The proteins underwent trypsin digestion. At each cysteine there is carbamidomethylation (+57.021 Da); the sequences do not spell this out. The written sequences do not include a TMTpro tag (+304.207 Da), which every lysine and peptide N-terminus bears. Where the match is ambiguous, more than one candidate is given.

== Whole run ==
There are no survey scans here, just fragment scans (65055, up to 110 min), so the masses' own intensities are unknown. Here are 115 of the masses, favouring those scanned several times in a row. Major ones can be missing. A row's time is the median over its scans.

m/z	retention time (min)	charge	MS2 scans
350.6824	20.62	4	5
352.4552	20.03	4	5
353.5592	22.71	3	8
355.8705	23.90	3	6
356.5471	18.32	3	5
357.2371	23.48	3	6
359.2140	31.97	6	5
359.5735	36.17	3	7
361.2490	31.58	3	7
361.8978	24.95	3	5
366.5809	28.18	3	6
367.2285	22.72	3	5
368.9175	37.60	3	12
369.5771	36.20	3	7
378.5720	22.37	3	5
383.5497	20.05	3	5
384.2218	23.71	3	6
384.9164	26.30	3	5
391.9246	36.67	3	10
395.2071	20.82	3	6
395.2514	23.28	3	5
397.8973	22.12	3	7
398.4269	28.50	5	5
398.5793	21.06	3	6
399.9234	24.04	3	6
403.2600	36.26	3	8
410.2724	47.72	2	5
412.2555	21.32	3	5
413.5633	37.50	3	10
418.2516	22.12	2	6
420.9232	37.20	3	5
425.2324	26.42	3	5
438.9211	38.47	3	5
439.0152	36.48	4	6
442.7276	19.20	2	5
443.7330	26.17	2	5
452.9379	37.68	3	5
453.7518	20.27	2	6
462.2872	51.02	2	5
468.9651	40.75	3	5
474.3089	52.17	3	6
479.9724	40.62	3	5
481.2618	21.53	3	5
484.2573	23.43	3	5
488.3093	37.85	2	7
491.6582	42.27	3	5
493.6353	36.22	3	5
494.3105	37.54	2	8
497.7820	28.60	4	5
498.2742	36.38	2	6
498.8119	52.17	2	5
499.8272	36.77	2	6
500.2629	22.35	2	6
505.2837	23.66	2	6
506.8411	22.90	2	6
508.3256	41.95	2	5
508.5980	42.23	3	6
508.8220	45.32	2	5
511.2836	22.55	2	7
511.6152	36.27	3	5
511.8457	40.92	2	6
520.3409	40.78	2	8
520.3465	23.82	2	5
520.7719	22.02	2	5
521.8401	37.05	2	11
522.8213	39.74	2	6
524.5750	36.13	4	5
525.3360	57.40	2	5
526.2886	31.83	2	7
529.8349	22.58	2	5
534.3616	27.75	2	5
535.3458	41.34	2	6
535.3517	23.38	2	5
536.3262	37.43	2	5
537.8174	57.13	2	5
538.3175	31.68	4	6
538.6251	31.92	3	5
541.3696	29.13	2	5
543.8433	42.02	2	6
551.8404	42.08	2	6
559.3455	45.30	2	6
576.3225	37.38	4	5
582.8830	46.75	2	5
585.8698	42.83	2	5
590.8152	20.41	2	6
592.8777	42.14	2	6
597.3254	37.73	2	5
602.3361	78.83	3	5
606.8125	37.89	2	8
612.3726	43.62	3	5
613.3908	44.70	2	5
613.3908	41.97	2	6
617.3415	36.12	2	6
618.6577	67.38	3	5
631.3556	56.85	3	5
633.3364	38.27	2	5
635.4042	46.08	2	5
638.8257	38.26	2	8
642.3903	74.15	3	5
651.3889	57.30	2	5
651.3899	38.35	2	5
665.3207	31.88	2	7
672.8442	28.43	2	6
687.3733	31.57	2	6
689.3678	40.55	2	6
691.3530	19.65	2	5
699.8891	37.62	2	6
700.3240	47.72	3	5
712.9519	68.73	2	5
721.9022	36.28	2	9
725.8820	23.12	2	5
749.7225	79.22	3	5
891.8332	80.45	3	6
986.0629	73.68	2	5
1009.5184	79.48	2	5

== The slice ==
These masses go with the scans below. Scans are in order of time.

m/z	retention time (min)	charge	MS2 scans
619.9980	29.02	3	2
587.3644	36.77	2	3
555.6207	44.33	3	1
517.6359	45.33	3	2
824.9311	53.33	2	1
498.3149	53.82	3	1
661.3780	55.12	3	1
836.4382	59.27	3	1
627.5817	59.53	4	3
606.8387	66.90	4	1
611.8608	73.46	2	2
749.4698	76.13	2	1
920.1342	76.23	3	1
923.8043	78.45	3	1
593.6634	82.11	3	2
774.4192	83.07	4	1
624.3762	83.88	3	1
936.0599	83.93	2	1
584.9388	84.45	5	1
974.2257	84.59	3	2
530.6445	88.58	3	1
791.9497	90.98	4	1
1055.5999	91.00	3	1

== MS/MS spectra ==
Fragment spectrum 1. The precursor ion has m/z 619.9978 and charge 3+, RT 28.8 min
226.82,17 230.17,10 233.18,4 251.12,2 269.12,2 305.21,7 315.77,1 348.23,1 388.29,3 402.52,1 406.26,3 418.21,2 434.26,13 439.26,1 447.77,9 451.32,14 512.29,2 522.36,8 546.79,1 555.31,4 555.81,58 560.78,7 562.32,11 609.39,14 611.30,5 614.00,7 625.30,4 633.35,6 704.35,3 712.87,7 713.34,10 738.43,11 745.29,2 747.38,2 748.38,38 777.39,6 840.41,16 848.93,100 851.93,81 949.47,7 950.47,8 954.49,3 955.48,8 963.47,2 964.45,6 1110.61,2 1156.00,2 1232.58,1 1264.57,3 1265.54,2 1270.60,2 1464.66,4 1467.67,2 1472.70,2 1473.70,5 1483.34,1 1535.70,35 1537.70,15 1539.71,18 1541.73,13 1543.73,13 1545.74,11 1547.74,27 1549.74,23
Fragment ions:
mz,ion
451.32,y1
522.36,y2
609.39,y3
738.43,y4
447.77,y5^2
512.29,y6^2
1110.61,y7
555.81,y7^2
712.87,y10^2
434.26,b1
562.32,b2
633.35,b3
748.38,b4
964.45,b6
560.78,b7^2
625.30,b8^2
439.26,y5-NH3^2
1232.58,b8-NH3
406.26,a1
614.00,parent-H2O^3
305.21,intact tag
Top hit: EQADSERESAK
Confidence: confident

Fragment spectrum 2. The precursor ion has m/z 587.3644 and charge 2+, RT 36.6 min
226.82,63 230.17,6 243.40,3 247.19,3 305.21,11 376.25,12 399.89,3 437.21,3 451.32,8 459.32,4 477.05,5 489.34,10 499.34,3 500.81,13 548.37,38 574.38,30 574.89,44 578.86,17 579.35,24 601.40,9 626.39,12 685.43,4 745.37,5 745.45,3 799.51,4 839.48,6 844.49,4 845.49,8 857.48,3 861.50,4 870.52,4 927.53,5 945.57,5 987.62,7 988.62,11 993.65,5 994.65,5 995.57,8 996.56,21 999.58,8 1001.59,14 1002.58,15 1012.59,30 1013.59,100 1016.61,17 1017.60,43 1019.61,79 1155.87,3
Fragment ions: -
Top hit: unknown

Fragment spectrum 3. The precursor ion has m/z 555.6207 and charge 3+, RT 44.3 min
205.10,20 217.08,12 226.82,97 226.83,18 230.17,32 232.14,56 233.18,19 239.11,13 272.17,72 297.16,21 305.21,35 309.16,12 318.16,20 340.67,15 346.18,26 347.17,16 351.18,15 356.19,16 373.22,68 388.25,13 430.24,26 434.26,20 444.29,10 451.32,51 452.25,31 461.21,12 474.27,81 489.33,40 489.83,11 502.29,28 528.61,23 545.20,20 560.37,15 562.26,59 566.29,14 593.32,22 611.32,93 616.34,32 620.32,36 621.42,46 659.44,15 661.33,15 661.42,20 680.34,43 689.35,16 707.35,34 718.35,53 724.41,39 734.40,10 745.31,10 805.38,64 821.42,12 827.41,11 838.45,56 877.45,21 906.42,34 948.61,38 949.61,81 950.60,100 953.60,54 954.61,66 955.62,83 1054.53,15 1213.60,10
Fragment ions:
mz,ion
373.22,y3
474.27,y4
611.32,y5
724.41,y6
838.45,y7
1213.60,y10
452.25,b1
566.29,b2
680.34,b3
827.41,b4
1054.53,b6
356.19,y3-NH3
593.32,y5-H2O
297.16,y5-H2O^2
821.42,y7-NH3
502.29,b2-CH4SO
616.34,b3-CH4SO
877.45,b5-CH4SO
305.21,intact tag
Top hit: M(+15.99)NNFNLHTPTR
Confidence: confident

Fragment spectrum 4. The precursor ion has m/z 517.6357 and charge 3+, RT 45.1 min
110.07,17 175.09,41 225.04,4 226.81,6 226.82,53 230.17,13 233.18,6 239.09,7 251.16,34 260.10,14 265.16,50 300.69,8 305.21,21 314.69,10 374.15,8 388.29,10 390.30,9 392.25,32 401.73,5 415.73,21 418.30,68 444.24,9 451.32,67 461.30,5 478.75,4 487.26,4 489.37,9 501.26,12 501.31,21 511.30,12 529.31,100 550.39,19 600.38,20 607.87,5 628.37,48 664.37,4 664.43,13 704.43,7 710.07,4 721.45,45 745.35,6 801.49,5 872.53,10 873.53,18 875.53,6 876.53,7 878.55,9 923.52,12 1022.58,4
Fragment ions:
mz,ion
451.32,y1
550.39,y2
664.43,y3
721.45,y4
923.52,y5
392.25,b1
529.31,b2
265.16,b2^2
628.37,b3
314.69,b3^2
415.73,b4^2
444.24,b5^2
501.26,b6^2
704.43,y4-NH3
511.30,b2-H2O
501.31,a2
600.38,a3
260.10,int. W(+15.99)G
374.15,int. W(+15.99)GN
110.07,immonium H
305.21,intact tag
Top hit: SHVW(+15.99)GNVK
Confidence: probable

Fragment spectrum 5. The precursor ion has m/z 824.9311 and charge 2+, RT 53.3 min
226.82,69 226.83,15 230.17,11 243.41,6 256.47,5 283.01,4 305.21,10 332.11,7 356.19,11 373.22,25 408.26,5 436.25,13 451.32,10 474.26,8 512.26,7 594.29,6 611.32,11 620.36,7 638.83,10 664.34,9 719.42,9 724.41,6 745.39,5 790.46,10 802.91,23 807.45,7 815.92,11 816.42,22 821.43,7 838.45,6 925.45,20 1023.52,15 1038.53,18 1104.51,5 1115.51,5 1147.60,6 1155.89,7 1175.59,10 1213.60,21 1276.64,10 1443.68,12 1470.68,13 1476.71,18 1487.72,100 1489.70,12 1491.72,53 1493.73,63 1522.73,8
Compared with scan 3, the neutral mass is about 15.99 Da lighter. The peaks in common include scan 3's y3, y4, y5, y6, y7 and y10. Shifted by that mass: scan 3's b1 to 436.25, b3 to 664.34, b6 to 1038.53.
Fragment ions:
mz,ion
373.22,y3
474.26,y4
611.32,y5
724.41,y6
838.45,y7
1213.60,y10
436.25,b1
664.34,b3
925.45,b5
1038.53,b6
1175.59,b7
1276.64,b8
638.83,b8^2
356.19,y3-NH3
594.29,y5-NH3
821.43,y7-NH3
408.26,a1
1147.60,a7
815.92,parent-H2O^2
816.42,parent-NH3^2
305.21,intact tag
Top hit: MNNFNLHTPTR
Confidence: confident

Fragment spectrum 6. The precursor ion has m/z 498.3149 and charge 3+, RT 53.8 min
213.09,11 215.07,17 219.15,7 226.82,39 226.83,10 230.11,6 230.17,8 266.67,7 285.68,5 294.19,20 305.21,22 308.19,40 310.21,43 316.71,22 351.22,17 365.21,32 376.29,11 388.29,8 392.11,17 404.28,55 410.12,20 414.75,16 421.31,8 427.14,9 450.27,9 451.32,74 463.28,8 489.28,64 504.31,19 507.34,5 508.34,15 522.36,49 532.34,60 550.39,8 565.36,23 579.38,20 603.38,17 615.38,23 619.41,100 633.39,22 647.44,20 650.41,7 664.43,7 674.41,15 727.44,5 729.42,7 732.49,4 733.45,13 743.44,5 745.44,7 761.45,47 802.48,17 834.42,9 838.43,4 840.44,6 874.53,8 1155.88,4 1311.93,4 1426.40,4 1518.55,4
Fragment ions:
mz,ion
451.32,y1
522.36,y2
619.41,y3
310.21,y3^2
732.49,y4
404.28,b1
532.34,b2
633.39,b3
761.45,b4
874.53,b5
615.38,b3-H2O
743.44,b4-H2O
376.29,a1
733.45,a4
230.11,int. QT
305.21,intact tag
Top hit: VQTQLPAK
Confidence: confident

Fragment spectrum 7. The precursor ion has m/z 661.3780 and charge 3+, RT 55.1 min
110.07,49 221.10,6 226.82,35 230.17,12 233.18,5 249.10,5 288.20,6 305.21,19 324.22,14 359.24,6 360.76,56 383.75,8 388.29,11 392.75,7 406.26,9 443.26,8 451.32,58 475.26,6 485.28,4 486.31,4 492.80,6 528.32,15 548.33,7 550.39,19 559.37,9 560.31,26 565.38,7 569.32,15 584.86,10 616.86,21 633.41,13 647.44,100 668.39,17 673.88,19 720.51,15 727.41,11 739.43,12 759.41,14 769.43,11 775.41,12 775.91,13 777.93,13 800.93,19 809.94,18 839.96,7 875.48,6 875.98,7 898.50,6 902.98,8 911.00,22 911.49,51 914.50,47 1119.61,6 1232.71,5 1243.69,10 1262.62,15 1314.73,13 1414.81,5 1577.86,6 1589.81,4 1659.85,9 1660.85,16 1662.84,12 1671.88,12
Fragment ions:
mz,ion
451.32,y1
720.51,y3
360.76,y3^2
1243.69,y8
1314.73,y9
406.26,b1
569.32,b2
668.39,b3
739.43,b4
1262.62,b9
305.21,intact tag
Top hit: TYVAGTSYDLRK
Confidence: confident

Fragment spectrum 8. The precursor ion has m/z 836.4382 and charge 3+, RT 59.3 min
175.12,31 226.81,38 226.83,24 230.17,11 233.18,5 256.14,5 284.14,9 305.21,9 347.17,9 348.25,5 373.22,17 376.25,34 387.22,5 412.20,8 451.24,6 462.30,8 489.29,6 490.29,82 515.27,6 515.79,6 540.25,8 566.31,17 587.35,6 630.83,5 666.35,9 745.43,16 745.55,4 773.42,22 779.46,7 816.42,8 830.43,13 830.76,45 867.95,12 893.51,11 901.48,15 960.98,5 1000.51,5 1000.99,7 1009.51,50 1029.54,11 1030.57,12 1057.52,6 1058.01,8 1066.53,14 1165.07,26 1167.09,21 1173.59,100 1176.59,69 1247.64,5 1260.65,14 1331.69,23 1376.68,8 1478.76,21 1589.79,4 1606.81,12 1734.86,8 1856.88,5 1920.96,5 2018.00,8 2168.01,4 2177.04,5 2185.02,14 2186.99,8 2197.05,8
Fragment ions:
mz,ion
175.12,y1
347.17,y3
779.46,y4
893.51,y5
1030.57,y6
515.79,y6^2
566.31,y7^2
1260.65,y8
630.83,y8^2
1331.69,y9
666.35,y9^2
1478.76,y10
1606.81,y11
1734.86,y12
867.95,y12^2
1920.96,y13
960.98,y13^2
2018.00,y14
1009.51,y14^2
1066.53,y15^2
376.25,b1
490.29,b2
587.35,b3
773.42,b4
901.48,b5
1029.54,b6
1176.59,b7
1247.64,b8
1376.68,b9
1167.09,b15^2
1589.79,y11-NH3
1000.51,y14-H2O^2
1000.99,y14-NH3^2
1057.52,y15-H2O^2
1058.01,y15-NH3^2
348.25,a1
462.30,a2
745.43,a4
830.43,parent-H2O^3
830.76,parent-NH3^3
256.14,int. PW-CO
284.14,int. PW
412.20,int. PWQ
540.25,int. PWQQ
305.21,intact tag
Top hit: ANPWQQFAETHNKGDR
Confidence: confident

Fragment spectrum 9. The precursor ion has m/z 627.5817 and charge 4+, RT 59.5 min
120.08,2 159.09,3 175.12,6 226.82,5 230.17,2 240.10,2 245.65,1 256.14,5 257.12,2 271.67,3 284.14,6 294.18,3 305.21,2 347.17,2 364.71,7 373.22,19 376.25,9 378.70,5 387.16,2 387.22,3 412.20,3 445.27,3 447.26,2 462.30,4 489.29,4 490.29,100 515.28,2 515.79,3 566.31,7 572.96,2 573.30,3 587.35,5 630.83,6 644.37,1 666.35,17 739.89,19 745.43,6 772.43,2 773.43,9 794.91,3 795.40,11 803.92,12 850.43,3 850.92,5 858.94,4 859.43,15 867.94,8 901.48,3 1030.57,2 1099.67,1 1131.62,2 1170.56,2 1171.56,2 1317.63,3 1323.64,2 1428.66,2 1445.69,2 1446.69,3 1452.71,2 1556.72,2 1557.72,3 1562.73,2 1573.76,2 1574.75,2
Same neutral mass as scan 8, at another charge and at about the same time. Recurring here: scan 8's y1, y3, y6, y6^2, y7^2, y8^2, y9^2 and y12^2.
Fragment ions:
mz,ion
175.12,y1
347.17,y3
447.26,y5^2
1030.57,y6
515.79,y6^2
1131.62,y7
566.31,y7^2
630.83,y8^2
666.35,y9^2
739.89,y10^2
803.92,y11^2
867.94,y12^2
376.25,b1
490.29,b2
587.35,b3
773.43,b4
901.48,b5
794.91,y11-H2O^2
795.40,y11-NH3^2
858.94,y12-H2O^2
859.43,y12-NH3^2
462.30,a2
745.43,a4
256.14,int. PW-CO
257.12,int. QQ
284.14,int. PW
412.20,int. PWQ
120.08,immonium F
159.09,immonium W
305.21,intact tag
Top hit: ANPWQQFAETHNKGDR
Confidence: confident

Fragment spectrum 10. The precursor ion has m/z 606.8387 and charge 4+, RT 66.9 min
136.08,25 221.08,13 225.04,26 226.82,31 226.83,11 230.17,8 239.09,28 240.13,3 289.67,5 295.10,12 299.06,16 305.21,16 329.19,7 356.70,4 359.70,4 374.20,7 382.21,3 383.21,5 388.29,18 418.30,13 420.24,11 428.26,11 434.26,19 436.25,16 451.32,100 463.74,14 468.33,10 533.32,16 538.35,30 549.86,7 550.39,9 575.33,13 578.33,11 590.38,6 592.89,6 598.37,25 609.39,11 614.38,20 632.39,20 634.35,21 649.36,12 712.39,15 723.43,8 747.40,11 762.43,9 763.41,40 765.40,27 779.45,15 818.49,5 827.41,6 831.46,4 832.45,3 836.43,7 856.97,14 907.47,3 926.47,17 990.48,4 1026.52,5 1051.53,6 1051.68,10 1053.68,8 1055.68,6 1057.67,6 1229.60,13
Fragment ions:
mz,ion
329.19,y3
428.26,y4
575.33,y5
712.39,y6
356.70,y6^2
827.41,y7
990.48,y8
1229.60,y11
831.46,y12^2
420.24,b1
533.32,b2
632.39,b3
598.37,b5^2
856.97,b10^2
614.38,b3-H2O
240.13,int. PAA
136.08,immonium Y
305.21,intact tag
Top hit: DIVMKPAAYDHFVGPR
Confidence: confident
Likely interfering peptide: LCANYIDNVK [z=3] - y1 451.32, b2 578.33, b3 649.36, b4 763.41, y4 779.45, b5 926.47

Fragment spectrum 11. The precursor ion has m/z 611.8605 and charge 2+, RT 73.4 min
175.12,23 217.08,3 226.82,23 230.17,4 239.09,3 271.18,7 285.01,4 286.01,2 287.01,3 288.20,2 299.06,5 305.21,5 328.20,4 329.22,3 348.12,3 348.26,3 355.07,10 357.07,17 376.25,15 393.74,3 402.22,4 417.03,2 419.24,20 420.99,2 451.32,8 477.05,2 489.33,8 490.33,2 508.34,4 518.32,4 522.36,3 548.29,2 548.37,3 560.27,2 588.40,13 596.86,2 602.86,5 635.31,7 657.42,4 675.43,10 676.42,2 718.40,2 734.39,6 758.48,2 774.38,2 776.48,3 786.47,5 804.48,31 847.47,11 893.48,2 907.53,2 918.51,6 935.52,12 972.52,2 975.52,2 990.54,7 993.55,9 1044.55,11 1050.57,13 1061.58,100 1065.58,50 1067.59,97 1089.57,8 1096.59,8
Fragment ions:
mz,ion
175.12,y1
288.20,y2
419.24,y3
548.29,y4
635.31,y5
734.39,y6
847.47,y7
376.25,b1
489.33,b2
588.40,b3
675.43,b4
804.48,b5
935.52,b6
271.18,y2-NH3
402.22,y3-NH3
657.42,b4-H2O
786.47,b5-H2O
348.26,a1
776.48,a5
907.53,a6
602.86,parent-H2O^2
348.12,int. SEM
305.21,intact tag
Top hit: ALVSEMLR
Confidence: confident

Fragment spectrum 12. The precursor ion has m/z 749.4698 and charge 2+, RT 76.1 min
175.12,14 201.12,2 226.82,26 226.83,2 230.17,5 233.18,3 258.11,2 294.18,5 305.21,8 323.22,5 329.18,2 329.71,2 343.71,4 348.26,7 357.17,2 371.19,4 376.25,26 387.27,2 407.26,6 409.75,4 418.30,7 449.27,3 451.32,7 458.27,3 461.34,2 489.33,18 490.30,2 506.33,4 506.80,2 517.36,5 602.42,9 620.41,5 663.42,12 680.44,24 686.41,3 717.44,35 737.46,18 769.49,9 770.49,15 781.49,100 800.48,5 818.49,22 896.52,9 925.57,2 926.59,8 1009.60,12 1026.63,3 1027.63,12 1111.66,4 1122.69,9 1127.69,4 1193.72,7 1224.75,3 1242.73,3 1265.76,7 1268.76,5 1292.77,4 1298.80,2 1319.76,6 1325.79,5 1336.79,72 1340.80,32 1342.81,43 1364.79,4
Fragment ions:
mz,ion
175.12,y1
387.27,y3
680.44,y6
781.49,y7
896.52,y8
1009.60,y9
1122.69,y10
376.25,b1
489.33,b2
602.42,b3
717.44,b4
818.49,b5
1111.66,b8
1224.75,b9
663.42,y6-NH3
800.48,b5-H2O
348.26,a1
461.34,a2
294.18,int. PPV
407.26,int. PPVL
506.33,int. PPVLV
305.21,intact tag
Top hit: AIIDTPPVLVR
Confidence: confident

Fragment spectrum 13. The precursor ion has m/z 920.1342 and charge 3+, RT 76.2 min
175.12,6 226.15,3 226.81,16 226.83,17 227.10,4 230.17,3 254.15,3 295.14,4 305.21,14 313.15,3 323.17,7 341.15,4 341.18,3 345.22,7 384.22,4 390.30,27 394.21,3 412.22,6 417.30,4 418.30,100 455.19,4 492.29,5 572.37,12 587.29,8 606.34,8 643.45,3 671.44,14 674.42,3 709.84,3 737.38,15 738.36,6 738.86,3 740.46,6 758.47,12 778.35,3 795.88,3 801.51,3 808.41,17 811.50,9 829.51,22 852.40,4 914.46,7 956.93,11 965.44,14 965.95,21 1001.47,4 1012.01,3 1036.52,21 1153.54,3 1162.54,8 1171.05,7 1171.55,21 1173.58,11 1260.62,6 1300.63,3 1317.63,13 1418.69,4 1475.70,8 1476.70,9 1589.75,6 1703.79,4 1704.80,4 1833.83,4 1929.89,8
Fragment ions:
mz,ion
175.12,y1
345.22,y3
492.29,y4
606.34,y5
737.38,y6
808.41,y7
1036.52,y9
1173.58,y10
587.29,y10^2
1260.62,y11
1317.63,y12
1418.69,y13
709.84,y13^2
1475.70,y14
1589.75,y15
1703.79,y16
852.40,y16^2
1929.89,y18
965.44,y18^2
1171.05,y23^2
418.30,b1
572.37,b3
671.44,b4
758.47,b5
829.51,b6
956.93,y18-NH3^2
1162.54,y23-NH3^2
740.46,b5-H2O
811.50,b6-H2O
390.30,a1
643.45,a4
801.51,a6
914.46,parent-NH3^3
227.10,int. PE
254.15,int. PGV
341.15,int. PEN
341.18,int. PGVS
412.22,int. PGVSA
455.19,int. PENN
305.21,intact tag
965.95,y18^2 M+1
1476.70,y14 M+1
1704.80,y16 M+1
Top hit: IPGVSAPENNGTGSHDLAMNFGIR
Confidence: confident

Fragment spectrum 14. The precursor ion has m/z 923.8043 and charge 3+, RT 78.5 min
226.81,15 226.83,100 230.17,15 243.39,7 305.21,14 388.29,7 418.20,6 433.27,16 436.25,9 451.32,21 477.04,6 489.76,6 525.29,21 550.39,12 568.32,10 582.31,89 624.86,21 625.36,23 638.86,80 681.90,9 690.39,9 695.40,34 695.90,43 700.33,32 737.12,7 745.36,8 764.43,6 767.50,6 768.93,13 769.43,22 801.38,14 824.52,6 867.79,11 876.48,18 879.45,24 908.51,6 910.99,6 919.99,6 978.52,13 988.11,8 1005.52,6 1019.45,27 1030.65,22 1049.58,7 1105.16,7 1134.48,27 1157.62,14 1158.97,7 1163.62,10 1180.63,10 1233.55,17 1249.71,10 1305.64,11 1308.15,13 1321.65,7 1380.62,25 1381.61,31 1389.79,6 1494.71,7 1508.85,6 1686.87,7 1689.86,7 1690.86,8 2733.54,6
Fragment ions:
mz,ion
418.20,y3
700.33,y6
801.38,y7
1019.45,y9
1134.48,y10
1233.55,y11
1380.62,y12
1049.58,b7
525.29,b7^2
1163.62,b8
582.31,b8^2
638.86,b9^2
1389.79,b10
695.40,b10^2
768.93,b11^2
910.99,b14-NH3^2
305.21,intact tag
695.90,b10^2 M+1
769.43,b11^2 M+1
Top hit: RAGNFAQNLIFVDSMTPANQDR
Confidence: probable

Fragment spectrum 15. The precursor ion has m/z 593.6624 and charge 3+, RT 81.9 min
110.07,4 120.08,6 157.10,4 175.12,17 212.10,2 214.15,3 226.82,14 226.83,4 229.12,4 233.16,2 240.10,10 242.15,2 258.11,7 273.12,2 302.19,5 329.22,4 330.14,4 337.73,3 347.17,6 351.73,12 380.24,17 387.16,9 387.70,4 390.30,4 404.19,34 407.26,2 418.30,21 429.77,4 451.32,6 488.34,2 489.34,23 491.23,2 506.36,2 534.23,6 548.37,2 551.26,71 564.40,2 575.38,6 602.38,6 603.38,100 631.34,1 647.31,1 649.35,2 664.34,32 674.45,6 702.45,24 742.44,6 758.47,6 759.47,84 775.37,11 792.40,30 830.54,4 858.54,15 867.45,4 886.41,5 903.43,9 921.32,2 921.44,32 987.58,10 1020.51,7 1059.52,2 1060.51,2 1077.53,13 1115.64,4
Fragment ions:
mz,ion
175.12,y1
347.17,y3
404.19,y4
551.26,y5
664.34,y6
792.40,y7
921.44,y8
1020.51,y9
1077.53,y10
418.30,b1
489.34,b2
603.38,b3
702.45,b4
759.47,b5
858.54,b6
987.58,b7
1115.64,b8
273.12,y2-NH3
330.14,y3-NH3
387.16,y4-NH3
534.23,y5-NH3
647.31,y6-NH3
775.37,y7-NH3
387.70,y7-H2O^2
903.43,y8-H2O
1059.52,y10-H2O
1060.51,y10-NH3
742.44,b5-NH3
390.30,a1
575.38,a3
674.45,a4
830.54,a6
157.10,int. VG
214.15,int. QI-CO
229.12,int. VE
240.10,int. EQ-H2O
242.15,int. QI
258.11,int. EQ
120.08,immonium F
Top hit: LANVGVEQIFGGDR
Confidence: confident

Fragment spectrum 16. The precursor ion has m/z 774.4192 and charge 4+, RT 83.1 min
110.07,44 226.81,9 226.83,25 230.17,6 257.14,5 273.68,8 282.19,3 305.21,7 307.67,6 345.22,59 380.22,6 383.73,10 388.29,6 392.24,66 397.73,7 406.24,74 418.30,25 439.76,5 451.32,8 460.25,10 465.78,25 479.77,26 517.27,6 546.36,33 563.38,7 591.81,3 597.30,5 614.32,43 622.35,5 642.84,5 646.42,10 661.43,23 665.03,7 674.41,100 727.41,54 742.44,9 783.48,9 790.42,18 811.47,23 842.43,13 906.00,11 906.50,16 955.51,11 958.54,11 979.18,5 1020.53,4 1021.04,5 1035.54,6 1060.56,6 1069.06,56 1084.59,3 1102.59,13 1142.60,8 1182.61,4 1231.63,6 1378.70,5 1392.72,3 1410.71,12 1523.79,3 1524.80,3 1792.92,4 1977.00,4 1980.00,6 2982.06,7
Fragment ions:
mz,ion
345.22,y3
460.25,y4
517.27,y5
614.32,y6
307.67,y6^2
727.41,y7
842.43,y8
955.51,y9
1102.59,y10
1231.63,y11
1378.70,y12
906.00,y13^2
1020.53,y15^2
1069.06,y16^2
1142.60,y17^2
418.30,b1
546.36,b2
674.41,b3
811.47,b4
406.24,b4^2
958.54,b5
479.77,b5^2
642.84,b8^2
665.03,b11^3
597.30,y6-NH3
1060.56,y16-NH3^2
397.73,b4-NH3^2
646.42,a3
783.48,a4
906.50,int. PNDKF
1035.54,int. PNDKFE
110.07,immonium H
305.21,intact tag
1021.04,y15^2 M+1
Top hit: IQQHFPNDKFEFLDLPGN(+0.98)GIR
Confidence: confident

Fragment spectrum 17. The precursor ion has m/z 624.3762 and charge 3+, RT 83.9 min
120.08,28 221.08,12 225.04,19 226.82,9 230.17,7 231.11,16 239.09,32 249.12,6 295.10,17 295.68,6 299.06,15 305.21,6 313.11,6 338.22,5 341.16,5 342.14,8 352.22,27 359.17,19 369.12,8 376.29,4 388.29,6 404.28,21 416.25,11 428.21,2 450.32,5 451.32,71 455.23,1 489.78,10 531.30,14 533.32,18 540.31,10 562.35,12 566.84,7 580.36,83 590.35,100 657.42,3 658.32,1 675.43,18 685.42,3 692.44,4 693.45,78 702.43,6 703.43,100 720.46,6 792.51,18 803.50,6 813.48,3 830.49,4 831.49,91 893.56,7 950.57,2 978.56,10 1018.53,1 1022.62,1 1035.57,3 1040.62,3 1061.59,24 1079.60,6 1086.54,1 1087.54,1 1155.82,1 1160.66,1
Fragment ions:
mz,ion
451.32,y1
580.36,y2
693.45,y3
792.51,y4
893.56,y5
1040.62,y6
404.28,b1
533.32,b2
590.35,b3
703.43,b4
831.49,b5
978.56,b6
1079.60,b7
675.43,y3-H2O
338.22,y3-H2O^2
1022.62,y6-H2O
685.42,b4-H2O
813.48,b5-H2O
1061.59,b7-H2O
1160.66,b8-H2O
376.29,a1
562.35,a3
803.50,a5
950.57,a6
231.11,int. FT-H2O
249.12,int. FT
428.21,int. EGLQ
120.08,immonium F
305.21,intact tag
Top hit: VEGLQFTVLEK
Confidence: confident

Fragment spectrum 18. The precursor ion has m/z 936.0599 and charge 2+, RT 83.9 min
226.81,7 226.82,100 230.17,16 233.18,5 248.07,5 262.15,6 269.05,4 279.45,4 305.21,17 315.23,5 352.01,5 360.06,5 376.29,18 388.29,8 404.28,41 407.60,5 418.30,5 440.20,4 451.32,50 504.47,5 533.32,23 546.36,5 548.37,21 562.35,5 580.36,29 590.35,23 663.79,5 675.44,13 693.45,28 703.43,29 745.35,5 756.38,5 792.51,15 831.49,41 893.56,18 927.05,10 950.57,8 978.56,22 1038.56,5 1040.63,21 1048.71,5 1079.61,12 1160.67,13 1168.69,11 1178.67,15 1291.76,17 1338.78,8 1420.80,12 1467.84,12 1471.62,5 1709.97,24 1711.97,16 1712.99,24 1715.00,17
Same neutral mass as scan 17, in a different charge state and at about the same time. Recurring here: scan 17's b6, b7, y1, y2, y3, y4, y5 and y6.
Fragment ions:
mz,ion
451.32,y1
580.36,y2
693.45,y3
792.51,y4
893.56,y5
1040.63,y6
1168.69,y7
1338.78,y9
1467.84,y10
404.28,b1
533.32,b2
590.35,b3
703.43,b4
831.49,b5
978.56,b6
1079.61,b7
1178.67,b8
1291.76,b9
1420.80,b10
675.44,y3-H2O
1160.67,b8-H2O
376.29,a1
562.35,a3
950.57,a6
927.05,parent-H2O^2
305.21,intact tag
Top hit: VEGLQFTVLEK
Confidence: confident

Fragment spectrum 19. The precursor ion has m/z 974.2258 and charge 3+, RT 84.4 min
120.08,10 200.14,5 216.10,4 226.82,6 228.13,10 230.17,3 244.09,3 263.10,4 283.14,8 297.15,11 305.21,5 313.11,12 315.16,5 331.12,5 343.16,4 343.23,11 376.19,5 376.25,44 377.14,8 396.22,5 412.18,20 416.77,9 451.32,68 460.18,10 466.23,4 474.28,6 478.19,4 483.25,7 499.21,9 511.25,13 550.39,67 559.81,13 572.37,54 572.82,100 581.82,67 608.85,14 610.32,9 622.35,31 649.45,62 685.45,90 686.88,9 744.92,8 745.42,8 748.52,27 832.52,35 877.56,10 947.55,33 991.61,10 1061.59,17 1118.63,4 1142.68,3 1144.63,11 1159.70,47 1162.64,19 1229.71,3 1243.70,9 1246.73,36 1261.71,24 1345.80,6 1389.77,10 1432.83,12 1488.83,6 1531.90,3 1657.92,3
Fragment ions:
mz,ion
451.32,y1
550.39,y2
649.45,y3
748.52,y4
877.56,y5
991.61,y6
1159.70,y8
1246.73,y9
1345.80,y10
1432.83,y11
1531.90,y12
376.25,b1
572.37,b3
685.45,b4
832.52,b5
947.55,b6
1061.59,b7
1162.64,b8
1261.71,b9
1389.77,b10
1488.83,b11
1142.68,y8-NH3
1229.71,y9-NH3
1144.63,b8-H2O
1243.70,b9-H2O
1657.92,b13-NH3
200.14,int. VQ-CO
216.10,int. NT
228.13,int. VQ
244.09,int. NE
263.10,int. FD
283.14,int. PAN
297.15,int. NTV-H2O
313.11,int. DNT-H2O
315.16,int. NTV
331.12,int. DNT
343.16,int. NEV
376.19,int. IFD
377.14,int. FDN
412.18,int. PANE
478.19,int. FDNT
511.25,int. PANEV
610.32,int. PANEVV
120.08,immonium F
305.21,intact tag
Top hit: APVIFDNTVQVSVSPANEVVVK
Confidence: confident

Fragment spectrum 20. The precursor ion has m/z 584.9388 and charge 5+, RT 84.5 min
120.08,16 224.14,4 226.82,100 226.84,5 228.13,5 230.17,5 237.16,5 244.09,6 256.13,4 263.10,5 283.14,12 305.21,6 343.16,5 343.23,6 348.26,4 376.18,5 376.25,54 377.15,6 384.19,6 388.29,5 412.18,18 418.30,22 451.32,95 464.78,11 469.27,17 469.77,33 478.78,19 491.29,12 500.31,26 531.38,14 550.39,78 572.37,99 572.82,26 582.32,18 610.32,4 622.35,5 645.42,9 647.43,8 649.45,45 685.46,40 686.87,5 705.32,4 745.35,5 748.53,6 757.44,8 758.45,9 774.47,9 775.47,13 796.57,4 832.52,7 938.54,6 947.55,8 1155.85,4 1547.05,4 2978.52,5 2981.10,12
The same neutral mass as scan 19, at another charge and at about the same time. Shared peaks include that scan's b3, b4, b5, b6, y1, y2, y3 and y4.
Fragment ions:
mz,ion
451.32,y1
550.39,y2
649.45,y3
748.53,y4
376.25,b1
572.37,b3
685.46,b4
832.52,b5
947.55,b6
757.44,y12-H2O^2
348.26,a1
228.13,int. VQ
244.09,int. NE
256.13,int. SPA
263.10,int. FD
283.14,int. PAN
343.16,int. NEV
376.18,int. IFD
377.15,int. FDN
412.18,int. PANE
610.32,int. PANEVV
120.08,immonium F
305.21,intact tag
Top hit: APVIFDNTVQVSVSPANEVVVK
Confidence: probable

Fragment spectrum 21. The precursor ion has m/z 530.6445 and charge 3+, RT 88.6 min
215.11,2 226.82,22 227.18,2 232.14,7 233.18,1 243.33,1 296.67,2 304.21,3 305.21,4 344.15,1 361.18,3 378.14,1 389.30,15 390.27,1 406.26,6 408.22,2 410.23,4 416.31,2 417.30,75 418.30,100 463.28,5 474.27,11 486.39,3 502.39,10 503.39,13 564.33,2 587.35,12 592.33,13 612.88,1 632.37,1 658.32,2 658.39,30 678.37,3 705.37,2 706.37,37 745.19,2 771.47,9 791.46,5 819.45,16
Fragment ions:
mz,ion
232.14,y2
361.18,y3
474.27,y4
587.35,y5
658.39,y6
771.47,y7
564.33,y10^2
406.26,b1
463.28,b2
592.33,b3
706.37,b4
819.45,b5
215.11,y2-NH3
344.15,y3-NH3
678.37,a4
791.46,a5
305.21,intact tag
Top hit: TGENLLALLEGR
Confidence: confident

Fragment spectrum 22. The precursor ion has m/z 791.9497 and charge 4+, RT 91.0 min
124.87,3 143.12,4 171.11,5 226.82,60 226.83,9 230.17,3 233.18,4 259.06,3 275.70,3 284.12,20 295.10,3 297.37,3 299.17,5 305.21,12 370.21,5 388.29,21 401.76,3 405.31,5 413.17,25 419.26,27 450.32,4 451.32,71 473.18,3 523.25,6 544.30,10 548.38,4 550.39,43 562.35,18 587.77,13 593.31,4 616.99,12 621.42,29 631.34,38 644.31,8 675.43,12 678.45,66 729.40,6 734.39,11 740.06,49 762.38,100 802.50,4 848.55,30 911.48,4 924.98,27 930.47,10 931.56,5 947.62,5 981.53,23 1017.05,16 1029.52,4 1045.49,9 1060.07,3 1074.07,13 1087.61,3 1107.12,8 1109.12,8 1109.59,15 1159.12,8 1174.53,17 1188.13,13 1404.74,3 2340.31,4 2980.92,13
Fragment ions:
mz,ion
451.32,y1
550.39,y2
275.70,y2^2
621.42,y3
678.45,y4
848.55,y6
947.62,y7
419.26,b1
631.34,b3
762.38,b4
930.47,b6
1045.49,b7
1174.53,b8
924.98,b11^2
981.53,b12^2
1017.05,b13^2
1074.07,b14^2
1109.59,b15^2
1159.12,b16^2
734.39,a4
143.12,int. AV-CO
171.11,int. AV
284.12,int. PAD
299.17,int. LAN
370.21,int. LANA
413.17,int. PADE
562.35,int. EK
675.43,int. LEK
305.21,intact tag
Top hit: NPDMPADELEKLANAVGIGAVK
Confidence: confident

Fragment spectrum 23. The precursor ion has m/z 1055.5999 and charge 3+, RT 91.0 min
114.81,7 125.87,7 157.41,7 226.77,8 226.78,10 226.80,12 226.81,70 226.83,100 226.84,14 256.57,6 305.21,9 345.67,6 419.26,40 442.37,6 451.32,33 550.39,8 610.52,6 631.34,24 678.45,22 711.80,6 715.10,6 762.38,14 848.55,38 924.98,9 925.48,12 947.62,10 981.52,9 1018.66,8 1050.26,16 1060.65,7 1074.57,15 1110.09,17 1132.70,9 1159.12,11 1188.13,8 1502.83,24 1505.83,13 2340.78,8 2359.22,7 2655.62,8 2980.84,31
Same neutral mass as scan 22, in a different charge state and at about the same time. Recurring here: that scan's b11^2, b12^2, b16^2, y1, y2, y4, y6 and y7.
Fragment ions:
mz,ion
451.32,y1
550.39,y2
678.45,y4
848.55,y6
947.62,y7
1018.66,y8
1132.70,y9
1060.65,y15^2
419.26,b1
631.34,b3
762.38,b4
924.98,b11^2
981.52,b12^2
1159.12,b16^2
305.21,intact tag
925.48,b11^2 M+1
Top hit: NPDMPADELEKLANAVGIGAVK
Confidence: confident

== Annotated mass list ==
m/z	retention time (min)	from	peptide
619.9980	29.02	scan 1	EQADSERESAK
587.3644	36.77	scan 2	not assigned
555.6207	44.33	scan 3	M(+15.99)NNFNLHTPTR
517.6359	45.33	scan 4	SHVW(+15.99)GNVK
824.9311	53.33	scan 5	MNNFNLHTPTR
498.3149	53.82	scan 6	VQTQLPAK
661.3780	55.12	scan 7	TYVAGTSYDLRK
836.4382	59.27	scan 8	ANPWQQFAETHNKGDR
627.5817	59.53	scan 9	ANPWQQFAETHNKGDR
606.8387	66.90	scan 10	DIVMKPAAYDHFVGPR
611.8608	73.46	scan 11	ALVSEMLR
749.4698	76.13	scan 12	AIIDTPPVLVR
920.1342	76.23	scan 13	IPGVSAPENNGTGSHDLAMNFGIR
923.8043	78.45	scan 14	RAGNFAQNLIFVDSMTPANQDR
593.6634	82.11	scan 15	LANVGVEQIFGGDR
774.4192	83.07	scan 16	IQQHFPNDKFEFLDLPGN(+0.98)GIR
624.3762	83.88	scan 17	VEGLQFTVLEK
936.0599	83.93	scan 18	VEGLQFTVLEK
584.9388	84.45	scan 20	APVIFDNTVQVSVSPANEVVVK
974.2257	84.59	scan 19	APVIFDNTVQVSVSPANEVVVK
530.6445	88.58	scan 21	TGENLLALLEGR
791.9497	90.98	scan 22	NPDMPADELEKLANAVGIGAVK
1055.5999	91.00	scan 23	NPDMPADELEKLANAVGIGAVK